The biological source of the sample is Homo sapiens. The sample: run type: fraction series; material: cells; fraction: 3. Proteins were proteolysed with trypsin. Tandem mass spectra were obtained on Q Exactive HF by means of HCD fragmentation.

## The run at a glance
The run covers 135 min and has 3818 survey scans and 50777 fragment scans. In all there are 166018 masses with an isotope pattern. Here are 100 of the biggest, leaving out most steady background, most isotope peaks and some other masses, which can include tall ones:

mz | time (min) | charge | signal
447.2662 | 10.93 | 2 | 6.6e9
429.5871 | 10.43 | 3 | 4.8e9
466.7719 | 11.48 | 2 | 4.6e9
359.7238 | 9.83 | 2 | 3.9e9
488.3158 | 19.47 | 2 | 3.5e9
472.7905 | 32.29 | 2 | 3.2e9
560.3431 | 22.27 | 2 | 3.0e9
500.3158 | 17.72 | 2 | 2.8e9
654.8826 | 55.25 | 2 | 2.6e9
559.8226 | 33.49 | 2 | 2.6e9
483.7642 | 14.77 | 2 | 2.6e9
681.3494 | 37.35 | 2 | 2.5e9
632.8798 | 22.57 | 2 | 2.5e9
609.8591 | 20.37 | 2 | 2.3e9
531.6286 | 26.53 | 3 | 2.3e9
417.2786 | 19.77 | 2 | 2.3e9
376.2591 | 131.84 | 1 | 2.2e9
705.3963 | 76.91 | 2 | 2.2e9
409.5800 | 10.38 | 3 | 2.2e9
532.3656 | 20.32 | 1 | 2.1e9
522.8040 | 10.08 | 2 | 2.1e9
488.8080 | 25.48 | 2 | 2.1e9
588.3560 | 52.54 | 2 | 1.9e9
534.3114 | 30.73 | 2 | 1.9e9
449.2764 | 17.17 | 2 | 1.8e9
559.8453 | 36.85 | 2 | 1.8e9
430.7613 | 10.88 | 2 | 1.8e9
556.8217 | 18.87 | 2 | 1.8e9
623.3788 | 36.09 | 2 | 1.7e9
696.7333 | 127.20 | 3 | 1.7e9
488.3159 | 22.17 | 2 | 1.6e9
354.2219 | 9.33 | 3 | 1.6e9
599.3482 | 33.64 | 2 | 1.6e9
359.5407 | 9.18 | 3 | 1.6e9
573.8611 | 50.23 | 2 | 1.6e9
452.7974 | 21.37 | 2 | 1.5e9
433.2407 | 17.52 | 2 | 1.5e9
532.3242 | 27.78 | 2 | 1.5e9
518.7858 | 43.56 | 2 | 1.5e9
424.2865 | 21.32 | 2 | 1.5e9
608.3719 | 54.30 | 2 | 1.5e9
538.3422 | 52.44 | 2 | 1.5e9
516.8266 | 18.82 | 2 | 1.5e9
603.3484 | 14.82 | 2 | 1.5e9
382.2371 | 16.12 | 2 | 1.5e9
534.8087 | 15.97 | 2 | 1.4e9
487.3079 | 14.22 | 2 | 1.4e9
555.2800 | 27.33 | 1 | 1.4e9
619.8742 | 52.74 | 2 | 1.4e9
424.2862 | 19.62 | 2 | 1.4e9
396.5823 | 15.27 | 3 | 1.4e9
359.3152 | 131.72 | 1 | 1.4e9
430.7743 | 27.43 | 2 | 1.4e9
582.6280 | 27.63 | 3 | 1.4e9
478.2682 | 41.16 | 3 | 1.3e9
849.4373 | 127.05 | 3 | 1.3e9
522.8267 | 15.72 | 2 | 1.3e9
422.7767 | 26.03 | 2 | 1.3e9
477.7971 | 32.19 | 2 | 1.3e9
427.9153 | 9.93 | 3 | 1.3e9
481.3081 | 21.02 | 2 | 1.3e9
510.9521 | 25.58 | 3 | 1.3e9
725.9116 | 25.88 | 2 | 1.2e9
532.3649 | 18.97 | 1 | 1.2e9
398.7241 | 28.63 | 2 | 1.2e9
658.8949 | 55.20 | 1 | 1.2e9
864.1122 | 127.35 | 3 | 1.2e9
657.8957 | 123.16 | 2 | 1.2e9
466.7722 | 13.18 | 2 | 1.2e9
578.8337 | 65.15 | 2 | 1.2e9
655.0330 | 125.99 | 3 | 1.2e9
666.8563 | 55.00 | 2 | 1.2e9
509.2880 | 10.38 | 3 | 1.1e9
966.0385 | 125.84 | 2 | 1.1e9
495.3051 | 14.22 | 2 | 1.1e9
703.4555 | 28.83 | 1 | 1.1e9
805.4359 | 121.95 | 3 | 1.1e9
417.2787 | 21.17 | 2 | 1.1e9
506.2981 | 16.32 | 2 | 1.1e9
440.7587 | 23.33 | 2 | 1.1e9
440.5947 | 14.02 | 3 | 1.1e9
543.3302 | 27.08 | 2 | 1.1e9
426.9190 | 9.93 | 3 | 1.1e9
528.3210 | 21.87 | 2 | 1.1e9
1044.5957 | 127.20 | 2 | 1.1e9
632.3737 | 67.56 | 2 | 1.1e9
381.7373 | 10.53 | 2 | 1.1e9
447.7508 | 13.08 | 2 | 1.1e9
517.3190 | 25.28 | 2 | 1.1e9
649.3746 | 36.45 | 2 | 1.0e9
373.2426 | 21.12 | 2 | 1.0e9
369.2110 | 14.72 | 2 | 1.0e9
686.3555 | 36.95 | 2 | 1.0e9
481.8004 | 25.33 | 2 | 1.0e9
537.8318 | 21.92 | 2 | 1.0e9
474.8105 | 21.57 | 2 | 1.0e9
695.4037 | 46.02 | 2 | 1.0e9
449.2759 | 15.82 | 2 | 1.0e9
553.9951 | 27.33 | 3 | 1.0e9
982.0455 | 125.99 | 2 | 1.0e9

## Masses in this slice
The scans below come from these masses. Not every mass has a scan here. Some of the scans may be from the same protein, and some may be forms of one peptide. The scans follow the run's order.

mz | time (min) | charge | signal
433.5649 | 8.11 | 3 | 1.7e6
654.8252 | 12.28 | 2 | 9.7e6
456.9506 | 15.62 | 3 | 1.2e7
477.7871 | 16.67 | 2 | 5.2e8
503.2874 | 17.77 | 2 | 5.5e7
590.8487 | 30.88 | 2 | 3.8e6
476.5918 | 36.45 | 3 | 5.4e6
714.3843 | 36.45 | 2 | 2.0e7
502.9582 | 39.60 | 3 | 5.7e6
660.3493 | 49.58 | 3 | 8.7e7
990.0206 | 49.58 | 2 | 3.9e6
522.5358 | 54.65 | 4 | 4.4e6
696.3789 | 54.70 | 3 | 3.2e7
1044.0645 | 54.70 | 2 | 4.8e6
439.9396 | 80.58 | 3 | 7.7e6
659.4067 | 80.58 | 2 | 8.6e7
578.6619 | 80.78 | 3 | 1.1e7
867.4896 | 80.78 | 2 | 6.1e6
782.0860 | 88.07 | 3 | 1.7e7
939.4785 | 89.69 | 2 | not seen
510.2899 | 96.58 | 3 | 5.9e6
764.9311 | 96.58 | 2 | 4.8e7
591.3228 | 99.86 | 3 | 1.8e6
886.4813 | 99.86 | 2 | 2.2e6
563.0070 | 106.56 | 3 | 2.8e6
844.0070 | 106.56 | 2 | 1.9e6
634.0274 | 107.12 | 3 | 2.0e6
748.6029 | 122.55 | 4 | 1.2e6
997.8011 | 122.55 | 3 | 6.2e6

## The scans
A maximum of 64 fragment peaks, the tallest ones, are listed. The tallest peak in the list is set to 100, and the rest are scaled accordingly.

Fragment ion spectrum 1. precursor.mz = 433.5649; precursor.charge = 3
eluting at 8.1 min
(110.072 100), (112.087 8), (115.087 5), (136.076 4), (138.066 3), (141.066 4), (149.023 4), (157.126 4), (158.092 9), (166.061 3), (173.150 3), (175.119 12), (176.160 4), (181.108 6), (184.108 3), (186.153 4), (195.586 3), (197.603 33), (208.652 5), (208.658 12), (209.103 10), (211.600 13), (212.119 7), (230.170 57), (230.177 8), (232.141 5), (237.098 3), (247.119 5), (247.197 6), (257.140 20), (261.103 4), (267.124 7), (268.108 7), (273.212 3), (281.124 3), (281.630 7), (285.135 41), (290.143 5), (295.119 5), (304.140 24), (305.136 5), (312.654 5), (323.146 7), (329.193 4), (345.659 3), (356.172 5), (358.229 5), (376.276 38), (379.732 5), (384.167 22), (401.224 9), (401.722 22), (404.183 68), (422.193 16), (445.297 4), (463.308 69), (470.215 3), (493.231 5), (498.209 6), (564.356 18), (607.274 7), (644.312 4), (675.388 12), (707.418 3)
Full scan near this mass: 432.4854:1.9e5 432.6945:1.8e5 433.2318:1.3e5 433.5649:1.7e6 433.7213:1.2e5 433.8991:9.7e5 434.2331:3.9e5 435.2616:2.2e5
Assignment: HFHANQTSK[TMT6plex], 99%
What each peak is:
110.072: imm. H
181.108: internal-HA-CO
209.103: internal-HA
211.600: b_3^2+
230.170: whole tag
247.119: b_4^2+
257.140: a_2
267.124: b_2-H2O
285.135: b_2
304.140: b_5^2+
323.146: internal-HAN
356.172: internal-FHA
376.276: y_1
404.183: b_3-H2O
422.193: b_3
445.297: y_2-H2O
463.308: y_2
470.215: internal-FHAN
493.231: b_4
564.356: y_3
607.274: b_5
675.388: y_4-NH3

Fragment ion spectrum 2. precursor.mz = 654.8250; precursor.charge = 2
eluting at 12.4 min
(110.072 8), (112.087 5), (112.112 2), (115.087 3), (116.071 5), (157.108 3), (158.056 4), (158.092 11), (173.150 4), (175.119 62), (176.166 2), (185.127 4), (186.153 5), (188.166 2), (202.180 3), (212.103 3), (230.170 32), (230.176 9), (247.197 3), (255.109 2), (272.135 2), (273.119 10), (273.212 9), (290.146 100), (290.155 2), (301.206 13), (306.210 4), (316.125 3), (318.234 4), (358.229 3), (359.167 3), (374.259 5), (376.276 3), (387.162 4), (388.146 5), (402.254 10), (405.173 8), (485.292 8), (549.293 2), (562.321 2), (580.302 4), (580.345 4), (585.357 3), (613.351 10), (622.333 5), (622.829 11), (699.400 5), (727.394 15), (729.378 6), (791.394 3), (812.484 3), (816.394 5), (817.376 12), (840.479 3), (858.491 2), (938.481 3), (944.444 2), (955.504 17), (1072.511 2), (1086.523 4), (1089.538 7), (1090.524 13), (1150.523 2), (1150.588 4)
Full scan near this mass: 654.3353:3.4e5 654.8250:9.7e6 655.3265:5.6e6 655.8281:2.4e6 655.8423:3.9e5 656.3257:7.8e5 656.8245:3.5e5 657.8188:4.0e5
Assignment: not identified

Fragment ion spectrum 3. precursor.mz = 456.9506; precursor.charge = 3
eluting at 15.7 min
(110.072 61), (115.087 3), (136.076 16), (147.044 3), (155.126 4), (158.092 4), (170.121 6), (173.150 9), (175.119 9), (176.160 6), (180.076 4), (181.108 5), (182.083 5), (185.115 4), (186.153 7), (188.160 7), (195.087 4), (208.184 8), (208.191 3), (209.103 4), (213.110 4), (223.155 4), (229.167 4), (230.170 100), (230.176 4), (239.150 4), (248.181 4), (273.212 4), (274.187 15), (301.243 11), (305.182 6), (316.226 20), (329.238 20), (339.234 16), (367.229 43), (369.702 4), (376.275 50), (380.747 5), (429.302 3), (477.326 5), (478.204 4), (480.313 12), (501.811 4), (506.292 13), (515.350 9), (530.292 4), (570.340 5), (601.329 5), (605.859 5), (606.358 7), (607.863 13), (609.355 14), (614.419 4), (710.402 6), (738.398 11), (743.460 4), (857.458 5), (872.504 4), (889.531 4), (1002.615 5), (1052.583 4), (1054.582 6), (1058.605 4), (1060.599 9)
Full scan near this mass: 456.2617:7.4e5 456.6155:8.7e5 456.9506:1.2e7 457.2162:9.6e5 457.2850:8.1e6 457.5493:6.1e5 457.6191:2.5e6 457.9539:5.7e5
Assignment: [TMT6plex]-HIEEVRK[TMT6plex], 99%
What each peak is:
110.072: imm. H
230.170: whole tag
305.182: b_3^2+
316.226: y_3^2+
339.234: a_1
367.229: b_1
369.702: b_4^2+
376.275: y_1
380.747: y_4^2+
480.313: b_2
501.811: y_6^2+
515.350: y_2-NH3
609.355: b_3
614.419: y_3-NH3
710.402: a_4
738.398: b_4
743.460: y_4-NH3
872.504: y_5-NH3
889.531: y_5
1002.615: y_6

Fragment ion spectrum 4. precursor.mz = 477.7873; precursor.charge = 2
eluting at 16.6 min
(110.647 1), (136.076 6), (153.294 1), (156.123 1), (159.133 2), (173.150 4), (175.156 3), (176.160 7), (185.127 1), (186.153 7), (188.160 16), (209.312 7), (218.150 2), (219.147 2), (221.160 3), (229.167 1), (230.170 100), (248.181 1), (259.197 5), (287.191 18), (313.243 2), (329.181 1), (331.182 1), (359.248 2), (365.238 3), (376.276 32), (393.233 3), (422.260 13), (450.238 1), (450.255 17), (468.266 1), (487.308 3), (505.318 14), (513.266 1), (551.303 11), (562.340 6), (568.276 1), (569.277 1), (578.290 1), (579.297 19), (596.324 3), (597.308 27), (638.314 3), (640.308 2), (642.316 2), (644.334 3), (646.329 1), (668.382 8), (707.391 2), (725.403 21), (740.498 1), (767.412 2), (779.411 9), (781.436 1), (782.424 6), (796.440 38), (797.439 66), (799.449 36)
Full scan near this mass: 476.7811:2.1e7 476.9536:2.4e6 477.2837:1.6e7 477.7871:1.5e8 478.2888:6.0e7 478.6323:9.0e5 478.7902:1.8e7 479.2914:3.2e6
Assignment: no reliable match

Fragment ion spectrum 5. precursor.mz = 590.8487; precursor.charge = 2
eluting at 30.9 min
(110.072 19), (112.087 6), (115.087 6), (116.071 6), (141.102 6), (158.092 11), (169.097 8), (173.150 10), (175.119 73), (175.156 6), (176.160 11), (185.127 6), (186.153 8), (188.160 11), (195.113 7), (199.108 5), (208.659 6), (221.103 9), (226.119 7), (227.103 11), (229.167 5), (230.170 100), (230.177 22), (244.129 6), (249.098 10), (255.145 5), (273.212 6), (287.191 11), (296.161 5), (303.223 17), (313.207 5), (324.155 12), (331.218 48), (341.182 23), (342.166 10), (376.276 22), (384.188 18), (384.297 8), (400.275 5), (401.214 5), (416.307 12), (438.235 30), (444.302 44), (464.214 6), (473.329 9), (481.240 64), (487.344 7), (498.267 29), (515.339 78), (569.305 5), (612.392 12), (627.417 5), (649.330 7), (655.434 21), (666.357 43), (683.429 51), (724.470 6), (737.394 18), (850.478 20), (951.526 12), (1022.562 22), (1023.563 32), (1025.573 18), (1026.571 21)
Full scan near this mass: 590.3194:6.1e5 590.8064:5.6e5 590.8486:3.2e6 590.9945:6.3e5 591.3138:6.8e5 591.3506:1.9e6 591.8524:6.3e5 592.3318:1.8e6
Assignment: [TMT6plex]-TLAPAPPER, 99%
What each peak is:
112.087: imm. R-NH3
141.102: internal-AP-CO
158.092: y_1-NH3
169.097: internal-AP
175.119: y_1
185.127: internal-LA
195.113: internal-PP
199.108: internal-PE-CO
227.103: internal-PE
230.170: whole tag
303.223: a_1
324.155: internal-PPE
331.218: b_1
384.188: y_3-NH3
401.214: y_3
416.307: a_2
444.302: b_2
481.240: y_4-NH3
487.344: a_3
498.267: y_4
515.339: b_3
569.305: y_5
612.392: b_4
649.330: y_6-NH3
655.434: a_5
666.357: y_6
683.429: b_5
737.394: y_7
850.478: y_8

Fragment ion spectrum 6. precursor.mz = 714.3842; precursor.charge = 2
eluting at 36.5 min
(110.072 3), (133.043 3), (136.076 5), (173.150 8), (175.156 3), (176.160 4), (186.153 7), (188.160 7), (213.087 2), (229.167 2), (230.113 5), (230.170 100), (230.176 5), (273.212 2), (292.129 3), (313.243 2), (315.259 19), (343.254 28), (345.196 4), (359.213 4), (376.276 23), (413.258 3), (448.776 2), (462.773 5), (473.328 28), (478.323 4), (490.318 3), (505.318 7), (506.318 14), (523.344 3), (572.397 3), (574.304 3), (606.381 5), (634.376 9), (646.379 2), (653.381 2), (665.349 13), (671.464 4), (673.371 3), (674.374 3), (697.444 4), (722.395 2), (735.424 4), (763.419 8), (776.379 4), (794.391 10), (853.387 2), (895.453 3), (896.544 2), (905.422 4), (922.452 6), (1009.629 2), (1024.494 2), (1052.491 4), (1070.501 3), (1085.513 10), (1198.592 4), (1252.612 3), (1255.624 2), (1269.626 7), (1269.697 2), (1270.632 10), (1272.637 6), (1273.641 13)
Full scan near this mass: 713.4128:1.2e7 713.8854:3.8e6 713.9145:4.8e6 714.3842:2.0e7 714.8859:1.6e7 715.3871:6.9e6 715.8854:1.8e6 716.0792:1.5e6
Assignment: [TMT6plex]-LYQEC[Carbamidomethyl]EK[TMT6plex], 99%
What each peak is:
133.043: imm. C(cam)
136.076: imm. Y
230.170: whole tag
315.259: a_1
343.254: b_1
376.276: y_1
478.323: a_2
505.318: y_2
506.318: b_2
606.381: a_3
634.376: b_3
665.349: y_3
735.424: a_4
763.419: b_4
776.379: y_4-H2O
794.391: y_4
922.452: y_5
1024.494: a_6
1052.491: b_6
1085.513: y_6
Likely interfering peptide: [TMT6plex]-EGGTVVYGGK[TMT6plex] (2+, m/z 712.91): y_3 490.318, b_4 574.304, y_4 653.381, b_5 673.371

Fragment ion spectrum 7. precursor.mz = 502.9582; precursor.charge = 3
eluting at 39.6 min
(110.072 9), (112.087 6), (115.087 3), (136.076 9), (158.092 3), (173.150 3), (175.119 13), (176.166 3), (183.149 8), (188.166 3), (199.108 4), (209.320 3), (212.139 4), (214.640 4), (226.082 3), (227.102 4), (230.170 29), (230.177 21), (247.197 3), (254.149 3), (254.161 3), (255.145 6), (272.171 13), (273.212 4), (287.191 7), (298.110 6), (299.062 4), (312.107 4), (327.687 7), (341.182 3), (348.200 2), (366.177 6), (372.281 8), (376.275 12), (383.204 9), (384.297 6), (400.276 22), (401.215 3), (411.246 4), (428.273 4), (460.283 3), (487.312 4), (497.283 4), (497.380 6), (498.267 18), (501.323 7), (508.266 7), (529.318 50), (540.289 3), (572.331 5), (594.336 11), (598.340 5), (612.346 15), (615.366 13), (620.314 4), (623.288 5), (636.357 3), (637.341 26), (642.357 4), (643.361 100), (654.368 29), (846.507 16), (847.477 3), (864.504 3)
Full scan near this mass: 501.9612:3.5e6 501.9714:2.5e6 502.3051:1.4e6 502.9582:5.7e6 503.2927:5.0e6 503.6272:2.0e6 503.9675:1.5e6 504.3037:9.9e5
Assignment: [TMT6plex]-GLENPLPERPR, 99%
What each peak is:
112.087: imm. R-NH3
158.092: y_1-NH3
175.119: y_1
199.108: internal-PE-CO
214.640: y_3^2+
227.102: internal-PE
230.170: whole tag
254.161: y_2-H2O
255.145: y_2-NH3
272.171: y_2
287.191: b_1
327.687: y_5^2+
372.281: a_2
383.204: internal-PER
400.276: b_2
411.246: y_3-NH3
428.273: y_3
497.283: precursor-NH3^3+
501.323: a_3
529.318: b_3
540.289: y_4-NH3
615.366: a_4
636.357: y_5-H2O
637.341: y_5-NH3
643.361: b_4
654.368: y_5
847.477: y_7-NH3
864.504: y_7

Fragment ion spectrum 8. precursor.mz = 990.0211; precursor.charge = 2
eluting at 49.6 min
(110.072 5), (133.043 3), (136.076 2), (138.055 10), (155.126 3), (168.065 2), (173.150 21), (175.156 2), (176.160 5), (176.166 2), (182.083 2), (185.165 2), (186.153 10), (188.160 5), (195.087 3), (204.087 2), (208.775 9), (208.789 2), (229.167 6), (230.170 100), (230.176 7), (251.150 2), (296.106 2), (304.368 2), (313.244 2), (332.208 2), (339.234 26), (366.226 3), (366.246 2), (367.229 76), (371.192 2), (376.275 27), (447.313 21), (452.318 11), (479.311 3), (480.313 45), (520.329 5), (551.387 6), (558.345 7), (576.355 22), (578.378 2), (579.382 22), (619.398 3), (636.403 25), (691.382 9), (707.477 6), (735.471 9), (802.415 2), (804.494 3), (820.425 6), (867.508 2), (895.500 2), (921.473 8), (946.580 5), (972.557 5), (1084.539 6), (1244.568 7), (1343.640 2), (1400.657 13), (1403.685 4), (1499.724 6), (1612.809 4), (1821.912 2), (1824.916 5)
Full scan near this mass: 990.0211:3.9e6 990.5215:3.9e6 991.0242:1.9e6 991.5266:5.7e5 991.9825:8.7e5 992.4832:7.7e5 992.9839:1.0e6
Assignment: [TMT6plex]-HLVGVC[Carbamidomethyl]YTEDEAK[TMT6plex], 99%
What each peak is:
110.072: imm. H
133.043: imm. C(cam)
136.076: imm. Y
230.170: whole tag
339.234: a_1
367.229: b_1
376.275: y_1
447.313: y_2
452.318: a_2
480.313: b_2
551.387: a_3
558.345: y_3-H2O
576.355: y_3
579.382: b_3
636.403: b_4
691.382: y_4
707.477: a_5
735.471: b_5
802.415: y_5-H2O
820.425: y_5
867.508: a_6
895.500: b_6
921.473: y_6
1084.539: y_7
1244.568: y_8
1343.640: y_9
1400.657: y_10
1403.685: b_10
1499.724: y_11
1612.809: y_12

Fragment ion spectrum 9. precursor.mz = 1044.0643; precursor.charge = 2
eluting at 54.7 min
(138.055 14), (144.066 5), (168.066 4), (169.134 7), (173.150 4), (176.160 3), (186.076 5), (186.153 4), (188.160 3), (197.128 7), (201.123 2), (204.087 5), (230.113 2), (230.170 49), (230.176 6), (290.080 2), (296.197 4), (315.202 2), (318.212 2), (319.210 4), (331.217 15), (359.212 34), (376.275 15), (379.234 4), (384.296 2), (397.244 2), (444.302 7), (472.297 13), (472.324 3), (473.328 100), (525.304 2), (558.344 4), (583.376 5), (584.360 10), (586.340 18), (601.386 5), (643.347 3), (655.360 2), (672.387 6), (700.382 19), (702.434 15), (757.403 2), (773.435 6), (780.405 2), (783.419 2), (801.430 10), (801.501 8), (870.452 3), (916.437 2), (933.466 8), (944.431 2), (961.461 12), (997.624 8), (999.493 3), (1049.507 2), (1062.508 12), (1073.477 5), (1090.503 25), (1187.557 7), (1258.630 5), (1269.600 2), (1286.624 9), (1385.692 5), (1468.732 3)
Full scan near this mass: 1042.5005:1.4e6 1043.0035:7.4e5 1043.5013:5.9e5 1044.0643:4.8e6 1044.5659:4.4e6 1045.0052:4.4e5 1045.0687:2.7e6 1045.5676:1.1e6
Assignment: [TMT6plex]-ELNNTC[Carbamidomethyl]EPVVTQPK[TMT6plex], 99%
What each peak is:
169.134: internal-PV-CO
197.128: internal-PV
201.123: internal-VT
230.113: internal-TQ
230.170: whole tag
290.080: internal-C[Carbamidomethyl]E
296.197: internal-PVV
331.217: a_1
359.212: b_1
376.275: y_1
397.244: internal-PVVT
444.302: a_2
472.297: b_2
473.328: y_2
525.304: internal-PVVTQ
558.344: a_3
583.376: y_3-H2O
584.360: y_3-NH3
586.340: b_3
601.386: y_3
672.387: a_4
700.382: b_4
702.434: y_4
773.435: a_5
783.419: b_5-H2O
801.430: b_5
801.501: y_5
933.466: a_6
944.431: b_6-NH3
961.461: b_6
997.624: y_7
1062.508: a_7
1073.477: b_7-NH3
1090.503: b_7
1187.557: b_8
1258.630: a_9
1269.600: b_9-NH3
1286.624: b_9
1385.692: b_10
1468.732: b_11-H2O

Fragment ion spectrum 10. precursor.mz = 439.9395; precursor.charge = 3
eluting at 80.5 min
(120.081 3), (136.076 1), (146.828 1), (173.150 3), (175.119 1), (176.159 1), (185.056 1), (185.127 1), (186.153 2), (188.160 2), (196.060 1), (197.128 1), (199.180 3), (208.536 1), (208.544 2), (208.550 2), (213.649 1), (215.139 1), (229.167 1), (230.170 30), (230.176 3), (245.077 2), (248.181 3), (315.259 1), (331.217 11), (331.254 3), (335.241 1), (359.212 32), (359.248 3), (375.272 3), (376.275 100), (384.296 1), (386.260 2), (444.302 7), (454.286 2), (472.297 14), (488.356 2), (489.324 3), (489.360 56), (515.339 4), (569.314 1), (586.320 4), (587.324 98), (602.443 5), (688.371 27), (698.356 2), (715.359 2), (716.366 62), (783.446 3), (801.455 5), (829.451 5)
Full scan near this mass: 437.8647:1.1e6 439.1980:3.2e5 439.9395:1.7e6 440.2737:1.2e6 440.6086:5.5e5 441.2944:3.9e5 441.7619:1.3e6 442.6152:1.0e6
Assignment: [TMT6plex]-EIDELIK[TMT6plex], 95%
What each peak is:
230.170: whole tag
245.077: internal-DE
331.217: a_1
359.212: b_1
359.248: y_1-NH3
376.275: y_1
444.302: a_2
454.286: b_2-H2O
472.297: b_2
489.360: y_2
569.314: b_3-H2O
587.324: b_3
602.443: y_3
688.371: a_4
698.356: b_4-H2O
716.366: b_4
801.455: a_5
829.451: b_5

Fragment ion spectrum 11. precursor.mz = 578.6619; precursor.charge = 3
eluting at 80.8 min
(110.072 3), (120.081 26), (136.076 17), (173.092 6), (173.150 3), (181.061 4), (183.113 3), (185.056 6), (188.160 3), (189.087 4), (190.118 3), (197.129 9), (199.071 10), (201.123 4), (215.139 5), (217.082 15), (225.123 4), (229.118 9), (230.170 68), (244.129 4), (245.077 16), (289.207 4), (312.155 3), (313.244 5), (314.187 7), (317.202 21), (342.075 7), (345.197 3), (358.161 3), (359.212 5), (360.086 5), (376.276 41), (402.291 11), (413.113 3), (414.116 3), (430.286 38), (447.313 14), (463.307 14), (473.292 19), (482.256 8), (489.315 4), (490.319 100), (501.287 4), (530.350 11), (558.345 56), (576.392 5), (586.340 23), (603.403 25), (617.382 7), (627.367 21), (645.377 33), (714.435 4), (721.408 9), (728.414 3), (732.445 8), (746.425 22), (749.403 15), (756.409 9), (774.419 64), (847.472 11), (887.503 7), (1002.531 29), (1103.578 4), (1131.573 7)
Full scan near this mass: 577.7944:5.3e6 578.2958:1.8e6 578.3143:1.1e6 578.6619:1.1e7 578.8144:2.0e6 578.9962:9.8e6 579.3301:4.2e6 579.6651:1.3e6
Assignment: [TMT6plex]-SLQSELDEINK[TMT6plex], 99%
What each peak is:
189.087: internal-SE-CO
199.071: internal-SE-H2O
201.123: internal-LD-CO
217.082: internal-SE
229.118: internal-LD
230.170: whole tag
245.077: internal-DE
289.207: a_1
317.202: b_1
358.161: internal-ELD
376.276: y_1
402.291: a_2
430.286: b_2
473.292: y_2-NH3
490.319: y_2
530.350: a_3
558.345: b_3
603.403: y_3
617.382: a_4
627.367: b_4-H2O
645.377: b_4
714.435: y_4-H2O
732.445: y_4
746.425: a_5
756.409: b_5-H2O
774.419: b_5
847.472: y_5
887.503: b_6
1002.531: b_7
1103.578: a_8
1131.573: b_8

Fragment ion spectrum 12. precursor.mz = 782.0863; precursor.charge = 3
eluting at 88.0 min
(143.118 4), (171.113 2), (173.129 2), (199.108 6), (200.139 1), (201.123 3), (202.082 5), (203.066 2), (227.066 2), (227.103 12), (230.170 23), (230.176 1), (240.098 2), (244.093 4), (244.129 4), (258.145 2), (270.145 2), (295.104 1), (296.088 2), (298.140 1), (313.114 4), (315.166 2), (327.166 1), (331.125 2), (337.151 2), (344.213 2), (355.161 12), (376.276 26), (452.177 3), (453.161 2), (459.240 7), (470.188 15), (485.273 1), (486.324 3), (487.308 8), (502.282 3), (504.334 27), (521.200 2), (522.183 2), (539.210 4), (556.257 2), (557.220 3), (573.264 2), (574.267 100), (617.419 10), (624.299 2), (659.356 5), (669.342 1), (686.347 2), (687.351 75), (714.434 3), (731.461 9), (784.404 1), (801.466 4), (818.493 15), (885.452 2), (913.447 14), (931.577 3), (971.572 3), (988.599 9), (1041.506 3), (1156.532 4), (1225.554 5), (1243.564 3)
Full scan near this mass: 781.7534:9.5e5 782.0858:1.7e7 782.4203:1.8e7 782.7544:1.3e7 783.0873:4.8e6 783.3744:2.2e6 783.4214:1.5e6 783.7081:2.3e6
Assignment: none found

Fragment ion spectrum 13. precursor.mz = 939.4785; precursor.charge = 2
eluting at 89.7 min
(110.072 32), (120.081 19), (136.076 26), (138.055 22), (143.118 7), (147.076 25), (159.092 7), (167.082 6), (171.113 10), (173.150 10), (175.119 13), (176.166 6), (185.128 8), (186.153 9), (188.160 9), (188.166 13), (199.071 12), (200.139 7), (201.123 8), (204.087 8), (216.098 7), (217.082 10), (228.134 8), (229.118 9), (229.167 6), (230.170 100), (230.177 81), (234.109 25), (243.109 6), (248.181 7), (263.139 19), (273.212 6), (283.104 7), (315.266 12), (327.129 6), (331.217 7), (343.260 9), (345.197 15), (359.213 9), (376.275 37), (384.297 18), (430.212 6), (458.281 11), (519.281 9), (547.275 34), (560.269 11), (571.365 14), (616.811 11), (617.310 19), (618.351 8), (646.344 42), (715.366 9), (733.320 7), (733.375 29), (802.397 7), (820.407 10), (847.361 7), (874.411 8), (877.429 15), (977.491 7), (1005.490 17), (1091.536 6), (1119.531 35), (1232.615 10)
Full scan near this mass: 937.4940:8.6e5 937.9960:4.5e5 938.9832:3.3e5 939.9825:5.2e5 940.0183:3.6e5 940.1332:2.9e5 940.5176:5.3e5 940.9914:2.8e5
Assignment: [TMT6plex]-EGMVSSGQNLLAVESQ, 99%
What each peak is:
147.076: y_1
216.098: y_2-H2O
217.082: y_2-NH3
230.170: whole tag
234.109: y_2
331.217: a_1
359.213: b_1
519.281: a_3
547.275: b_3
618.351: a_4
646.344: b_4
715.366: b_5-H2O
733.375: b_5
802.397: b_6-H2O
820.407: b_6
877.429: b_7
977.491: a_8
1005.490: b_8
1091.536: a_9
1119.531: b_9
1232.615: b_10

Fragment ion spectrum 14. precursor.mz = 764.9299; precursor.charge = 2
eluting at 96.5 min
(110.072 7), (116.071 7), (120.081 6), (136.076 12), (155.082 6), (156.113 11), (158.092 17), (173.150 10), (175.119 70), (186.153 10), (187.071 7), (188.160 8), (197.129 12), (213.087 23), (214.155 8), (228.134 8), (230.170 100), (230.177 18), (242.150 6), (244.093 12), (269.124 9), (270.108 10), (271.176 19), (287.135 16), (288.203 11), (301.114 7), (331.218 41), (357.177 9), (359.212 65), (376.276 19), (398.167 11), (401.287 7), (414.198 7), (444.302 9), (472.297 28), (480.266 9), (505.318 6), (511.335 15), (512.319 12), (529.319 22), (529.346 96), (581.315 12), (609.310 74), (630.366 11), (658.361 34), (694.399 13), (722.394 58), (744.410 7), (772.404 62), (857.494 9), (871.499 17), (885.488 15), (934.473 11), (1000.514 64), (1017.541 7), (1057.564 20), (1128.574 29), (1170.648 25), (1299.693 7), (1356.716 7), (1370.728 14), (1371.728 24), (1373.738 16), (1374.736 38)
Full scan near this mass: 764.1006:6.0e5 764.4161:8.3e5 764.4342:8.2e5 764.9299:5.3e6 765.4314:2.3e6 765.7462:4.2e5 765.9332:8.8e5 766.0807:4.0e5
Assignment: [TMT6plex]-ELGENLDQILR, 99%
What each peak is:
158.092: y_1-NH3
175.119: y_1
187.071: internal-GE
214.155: internal-QI-CO
228.134: internal-NL
230.170: whole tag
242.150: internal-QI
244.093: internal-EN
271.176: y_2-NH3
288.203: y_2
301.114: internal-GEN
331.218: a_1
357.177: internal-ENL
359.212: b_1
401.287: y_3
414.198: internal-LGEN
444.302: a_2
472.297: b_2
511.335: y_4-H2O
512.319: y_4-NH3
529.319: b_3
529.346: y_4
630.366: a_4
658.361: b_4
744.410: a_5
772.404: b_5
857.494: a_6
871.499: y_7
885.488: b_6
1000.514: b_7
1057.564: y_9
1128.574: b_8
1170.648: y_10

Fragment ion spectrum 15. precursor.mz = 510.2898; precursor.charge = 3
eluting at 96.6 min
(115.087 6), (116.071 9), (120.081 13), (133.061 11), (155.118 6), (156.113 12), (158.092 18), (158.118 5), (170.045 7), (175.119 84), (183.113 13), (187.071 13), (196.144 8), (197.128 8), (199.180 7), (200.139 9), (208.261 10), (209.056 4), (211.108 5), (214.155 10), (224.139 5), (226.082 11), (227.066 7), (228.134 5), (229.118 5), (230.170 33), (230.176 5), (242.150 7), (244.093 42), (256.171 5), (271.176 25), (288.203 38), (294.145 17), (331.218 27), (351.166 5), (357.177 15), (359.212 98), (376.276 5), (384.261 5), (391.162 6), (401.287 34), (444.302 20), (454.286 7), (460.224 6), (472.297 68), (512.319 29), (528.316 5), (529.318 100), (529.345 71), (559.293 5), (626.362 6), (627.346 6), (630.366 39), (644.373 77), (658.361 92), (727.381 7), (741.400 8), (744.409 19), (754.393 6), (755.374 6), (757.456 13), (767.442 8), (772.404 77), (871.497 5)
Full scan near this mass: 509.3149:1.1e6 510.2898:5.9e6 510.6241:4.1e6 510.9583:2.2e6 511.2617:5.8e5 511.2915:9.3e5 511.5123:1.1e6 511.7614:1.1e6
Same neutral mass as scan 14, at another charge and at about the same time. Shared peaks include that scan's b_3, b_4, b_5, y_1, y_2, y_3, y_4 and y_7.
Assignment: [TMT6plex]-ELGENLDQILR, 99%
What each peak is:
158.092: y_1-NH3
175.119: y_1
187.071: internal-GE
200.139: internal-NL-CO
214.155: internal-QI-CO
226.082: internal-EN-H2O
228.134: internal-NL
229.118: internal-LD
230.170: whole tag
242.150: internal-QI
244.093: internal-EN
271.176: y_2-NH3
288.203: y_2
331.218: a_1
357.177: internal-ENL
359.212: b_1
384.261: y_3-NH3
401.287: y_3
444.302: a_2
454.286: b_2-H2O
472.297: b_2
512.319: y_4-NH3
529.318: b_3
529.345: y_4
626.362: y_5-H2O
627.346: y_5-NH3
630.366: a_4
644.373: y_5
658.361: b_4
744.409: a_5
754.393: b_5-H2O
755.374: b_5-NH3
757.456: y_6
772.404: b_5
871.497: y_7

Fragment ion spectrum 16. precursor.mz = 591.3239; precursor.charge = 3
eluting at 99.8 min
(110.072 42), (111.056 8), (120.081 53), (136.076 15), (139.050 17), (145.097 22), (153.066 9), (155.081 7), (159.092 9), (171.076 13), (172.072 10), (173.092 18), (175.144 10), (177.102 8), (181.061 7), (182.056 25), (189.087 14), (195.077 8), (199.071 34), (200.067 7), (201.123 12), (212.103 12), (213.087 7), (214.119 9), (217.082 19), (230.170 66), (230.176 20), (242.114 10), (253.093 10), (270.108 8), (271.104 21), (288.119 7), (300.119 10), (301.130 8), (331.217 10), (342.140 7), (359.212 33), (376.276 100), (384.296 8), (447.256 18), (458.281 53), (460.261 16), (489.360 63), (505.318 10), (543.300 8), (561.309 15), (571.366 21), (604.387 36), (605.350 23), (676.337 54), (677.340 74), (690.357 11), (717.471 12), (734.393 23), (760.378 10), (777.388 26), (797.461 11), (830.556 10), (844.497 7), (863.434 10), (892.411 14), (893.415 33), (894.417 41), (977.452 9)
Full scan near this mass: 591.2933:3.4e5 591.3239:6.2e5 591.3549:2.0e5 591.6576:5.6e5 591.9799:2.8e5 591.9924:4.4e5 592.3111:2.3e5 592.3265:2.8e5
Assignment: [TMT6plex]-EVFEETGFDIK[TMT6plex], 99%
What each peak is:
120.081: imm. F
230.170: whole tag
270.108: internal-ETG-H2O
288.119: internal-ETG
331.217: a_1
359.212: b_1
376.276: y_1
458.281: b_2
489.360: y_2
604.387: y_3
605.350: b_3
734.393: b_4
863.434: b_5

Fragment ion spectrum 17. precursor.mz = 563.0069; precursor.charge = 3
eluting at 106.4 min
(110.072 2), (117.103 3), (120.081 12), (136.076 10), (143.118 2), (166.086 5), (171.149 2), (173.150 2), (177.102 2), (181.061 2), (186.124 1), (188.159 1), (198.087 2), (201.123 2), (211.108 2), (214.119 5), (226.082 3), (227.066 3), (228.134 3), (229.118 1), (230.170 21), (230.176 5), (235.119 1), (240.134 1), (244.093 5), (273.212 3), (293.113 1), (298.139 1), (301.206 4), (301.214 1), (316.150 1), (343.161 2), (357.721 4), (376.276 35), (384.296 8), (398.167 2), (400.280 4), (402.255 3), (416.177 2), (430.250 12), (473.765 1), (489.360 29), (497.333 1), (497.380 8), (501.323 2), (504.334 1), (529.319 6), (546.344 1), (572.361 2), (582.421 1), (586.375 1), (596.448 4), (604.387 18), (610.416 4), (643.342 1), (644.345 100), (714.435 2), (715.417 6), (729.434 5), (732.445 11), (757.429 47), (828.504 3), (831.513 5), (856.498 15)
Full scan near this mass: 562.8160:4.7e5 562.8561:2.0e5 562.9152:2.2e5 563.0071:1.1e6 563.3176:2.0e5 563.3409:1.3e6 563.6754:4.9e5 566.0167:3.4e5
Assignment: [TMT6plex]-AEVDLVVQDLK[TMT6plex], 99%
What each peak is:
201.123: internal-EV-CO
211.108: internal-EV-H2O
228.134: internal-VQ
229.118: internal-EV
230.170: whole tag
244.093: internal-QD
273.212: a_1
301.206: b_1
343.161: internal-VQD
357.721: y_4-H2O^2+
376.276: y_1
402.255: a_2
430.250: b_2
489.360: y_2
501.323: a_3
529.319: b_3
586.375: y_3-H2O
604.387: y_3
644.345: b_4
714.435: y_4-H2O
715.417: y_4-NH3
729.434: a_5
732.445: y_4
757.429: b_5
828.504: a_6
831.513: y_5
856.498: b_6

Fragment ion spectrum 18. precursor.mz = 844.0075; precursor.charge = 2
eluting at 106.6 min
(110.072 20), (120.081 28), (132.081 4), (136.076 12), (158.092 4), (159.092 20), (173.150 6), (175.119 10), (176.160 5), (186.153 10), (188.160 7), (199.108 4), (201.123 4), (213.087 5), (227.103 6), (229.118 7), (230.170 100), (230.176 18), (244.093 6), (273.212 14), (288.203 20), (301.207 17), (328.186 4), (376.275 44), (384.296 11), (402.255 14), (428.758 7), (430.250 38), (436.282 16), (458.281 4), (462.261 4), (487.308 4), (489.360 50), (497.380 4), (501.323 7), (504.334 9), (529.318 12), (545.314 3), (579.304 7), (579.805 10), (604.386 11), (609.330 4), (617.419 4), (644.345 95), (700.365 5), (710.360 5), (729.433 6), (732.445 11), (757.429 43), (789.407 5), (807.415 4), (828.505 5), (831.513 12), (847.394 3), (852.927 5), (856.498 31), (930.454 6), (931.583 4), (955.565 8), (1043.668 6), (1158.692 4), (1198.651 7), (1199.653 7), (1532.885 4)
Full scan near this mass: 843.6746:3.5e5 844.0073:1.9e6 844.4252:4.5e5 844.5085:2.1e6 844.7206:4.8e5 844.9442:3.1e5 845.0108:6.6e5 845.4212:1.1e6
The same neutral mass as scan 17, in a different charge state and at about the same time. The peaks in common include that scan's b_4, b_5, b_6, y_1, y_2, y_3, y_4 and y_5.
Assignment: [TMT6plex]-AEVDLVVQDLK[TMT6plex], 99%
What each peak is:
201.123: internal-EV-CO
229.118: internal-EV
230.170: whole tag
244.093: internal-QD
273.212: a_1
301.207: b_1
328.186: internal-VDL
376.275: y_1
402.255: a_2
430.250: b_2
489.360: y_2
501.323: a_3
529.318: b_3
604.386: y_3
644.345: b_4
729.433: a_5
732.445: y_4
757.429: b_5
828.505: a_6
831.513: y_5
856.498: b_6
955.565: b_7
1043.668: y_7
1158.692: y_8
1198.651: b_9
1199.653: b_9 iso1

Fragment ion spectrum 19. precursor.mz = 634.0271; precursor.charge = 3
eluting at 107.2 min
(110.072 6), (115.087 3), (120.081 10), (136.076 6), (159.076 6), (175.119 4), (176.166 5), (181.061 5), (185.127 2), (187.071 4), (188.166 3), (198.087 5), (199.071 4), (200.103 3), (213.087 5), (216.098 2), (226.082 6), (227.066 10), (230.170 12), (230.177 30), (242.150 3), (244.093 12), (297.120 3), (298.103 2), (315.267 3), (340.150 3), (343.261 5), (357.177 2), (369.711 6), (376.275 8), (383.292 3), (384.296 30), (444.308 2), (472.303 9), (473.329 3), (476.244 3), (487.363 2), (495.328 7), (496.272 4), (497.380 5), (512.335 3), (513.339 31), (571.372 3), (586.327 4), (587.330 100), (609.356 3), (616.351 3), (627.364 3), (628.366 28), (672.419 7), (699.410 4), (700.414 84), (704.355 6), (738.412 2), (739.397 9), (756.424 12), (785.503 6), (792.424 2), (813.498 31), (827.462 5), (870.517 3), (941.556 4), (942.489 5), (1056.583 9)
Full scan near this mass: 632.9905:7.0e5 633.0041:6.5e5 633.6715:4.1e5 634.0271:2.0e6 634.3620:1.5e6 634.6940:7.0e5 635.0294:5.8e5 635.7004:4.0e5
Assignment: not identified

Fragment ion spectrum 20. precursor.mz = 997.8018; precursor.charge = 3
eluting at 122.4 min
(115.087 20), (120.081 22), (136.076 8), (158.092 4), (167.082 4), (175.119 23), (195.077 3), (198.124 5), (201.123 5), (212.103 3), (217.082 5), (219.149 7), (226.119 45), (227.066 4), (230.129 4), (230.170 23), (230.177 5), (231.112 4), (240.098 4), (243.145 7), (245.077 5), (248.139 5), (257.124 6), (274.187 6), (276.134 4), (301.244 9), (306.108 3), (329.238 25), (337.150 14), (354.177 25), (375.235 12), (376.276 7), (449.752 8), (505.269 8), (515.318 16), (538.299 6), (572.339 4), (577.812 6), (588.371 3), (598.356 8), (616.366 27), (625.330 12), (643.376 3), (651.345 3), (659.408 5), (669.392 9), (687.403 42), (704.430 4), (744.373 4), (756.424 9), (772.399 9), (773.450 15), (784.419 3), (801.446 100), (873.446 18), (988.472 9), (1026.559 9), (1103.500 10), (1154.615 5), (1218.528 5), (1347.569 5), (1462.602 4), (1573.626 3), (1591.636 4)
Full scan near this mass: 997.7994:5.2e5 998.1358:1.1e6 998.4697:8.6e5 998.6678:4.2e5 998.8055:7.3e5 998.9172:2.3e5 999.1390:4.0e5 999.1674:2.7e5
Assignment: [TMT6plex]-VWTANPQQFVEDEDDDTFSYTVR, 99%
What each peak is:
120.081: imm. F
136.076: imm. Y
158.092: y_1-NH3
175.119: y_1
198.124: internal-PQ-CO
201.123: internal-TV
212.103: internal-NP
217.082: internal-DT
226.119: internal-PQ
227.066: internal-ED-H2O
230.170: whole tag
245.077: internal-ED
248.139: internal-QF-CO
257.124: internal-QQ
274.187: y_2
276.134: internal-QF
301.244: a_1
329.238: b_1
354.177: internal-PQQ
375.235: y_3
515.318: b_2
538.299: y_4
588.371: a_3
598.356: b_3-H2O
616.366: b_3
625.330: y_5
659.408: a_4
669.392: b_4-H2O
687.403: b_4
772.399: y_6
773.450: a_5
784.419: b_5-NH3
801.446: b_5
873.446: y_7
988.472: y_8
1026.559: b_7
1103.500: y_9
1154.615: b_8
1218.528: y_10
1347.569: y_11
1462.602: y_12
1573.626: y_13-H2O
1591.636: y_13

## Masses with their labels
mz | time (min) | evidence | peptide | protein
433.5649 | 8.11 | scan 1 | HFHANQTSK[TMT6plex] | SCLY
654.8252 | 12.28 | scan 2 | unknown | -
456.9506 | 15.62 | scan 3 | [TMT6plex]-HIEEVRK[TMT6plex] | STMN1
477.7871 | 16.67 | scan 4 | unknown | -
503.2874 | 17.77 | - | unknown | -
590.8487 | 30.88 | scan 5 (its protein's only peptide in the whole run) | [TMT6plex]-TLAPAPPER | TCOF1 (rests on one peptide)
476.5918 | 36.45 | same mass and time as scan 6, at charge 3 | [TMT6plex]-LYQEC[Carbamidomethyl]EK[TMT6plex] | HSPH1 (or a close relative)
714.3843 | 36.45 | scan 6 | [TMT6plex]-LYQEC[Carbamidomethyl]EK[TMT6plex] | HSPH1 (or a close relative)
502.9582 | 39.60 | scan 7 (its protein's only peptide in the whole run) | [TMT6plex]-GLENPLPERPR | PLK1 (rests on one peptide)
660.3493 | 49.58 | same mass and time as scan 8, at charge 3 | [TMT6plex]-HLVGVC[Carbamidomethyl]YTEDEAK[TMT6plex] | CYC1
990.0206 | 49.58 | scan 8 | [TMT6plex]-HLVGVC[Carbamidomethyl]YTEDEAK[TMT6plex] | CYC1
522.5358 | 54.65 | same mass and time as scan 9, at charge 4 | [TMT6plex]-ELNNTC[Carbamidomethyl]EPVVTQPK[TMT6plex] | HSPH1
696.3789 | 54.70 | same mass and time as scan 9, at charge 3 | [TMT6plex]-ELNNTC[Carbamidomethyl]EPVVTQPK[TMT6plex] | HSPH1
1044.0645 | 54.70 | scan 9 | [TMT6plex]-ELNNTC[Carbamidomethyl]EPVVTQPK[TMT6plex] | HSPH1
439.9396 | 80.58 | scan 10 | [TMT6plex]-EIDELIK[TMT6plex] | SBDS (or a close relative)
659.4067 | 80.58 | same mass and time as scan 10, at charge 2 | [TMT6plex]-EIDELIK[TMT6plex] | SBDS (or a close relative)
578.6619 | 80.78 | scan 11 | [TMT6plex]-SLQSELDEINK[TMT6plex] | OCLN
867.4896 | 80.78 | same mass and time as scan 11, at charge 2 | [TMT6plex]-SLQSELDEINK[TMT6plex] | OCLN
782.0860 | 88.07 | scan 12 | unknown | -
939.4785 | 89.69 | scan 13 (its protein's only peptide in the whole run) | [TMT6plex]-EGMVSSGQNLLAVESQ | PTPN9 (rests on one peptide)
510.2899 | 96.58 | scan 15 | [TMT6plex]-ELGENLDQILR | IPO9
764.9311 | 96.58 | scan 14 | [TMT6plex]-ELGENLDQILR | IPO9
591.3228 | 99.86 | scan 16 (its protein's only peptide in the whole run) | [TMT6plex]-EVFEETGFDIK[TMT6plex] | DCP2 (rests on one peptide)
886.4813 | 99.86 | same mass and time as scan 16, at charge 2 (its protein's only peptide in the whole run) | [TMT6plex]-EVFEETGFDIK[TMT6plex] | DCP2 (rests on one peptide)
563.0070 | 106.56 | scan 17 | [TMT6plex]-AEVDLVVQDLK[TMT6plex] | SCLY
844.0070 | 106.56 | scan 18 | [TMT6plex]-AEVDLVVQDLK[TMT6plex] | SCLY
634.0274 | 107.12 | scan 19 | unknown | -
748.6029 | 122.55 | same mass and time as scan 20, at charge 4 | [TMT6plex]-VWTANPQQFVEDEDDDTFSYTVR | IPO9
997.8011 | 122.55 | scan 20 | [TMT6plex]-VWTANPQQFVEDEDDDTFSYTVR | IPO9

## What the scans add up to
- Scans 1, 17 and 18: 2 peptides of Selenocysteine lyase (SCLY, Q96I15). These scans cover residues 113-121 and 425-435 of its 445 residues.
- Scans 6 and 9: 2 peptides of Heat shock protein 105 kDa (HSPH1, Q92598). These scans cover residues 266-272 and 791-804 of its 858 residues. 1 of the peptides could also come from a close relative.
- Scans 14, 15 and 20: 2 peptides of Importin-9 (IPO9, Q96P70). These scans cover residues 377-399 and 777-787 of its 1041 residues.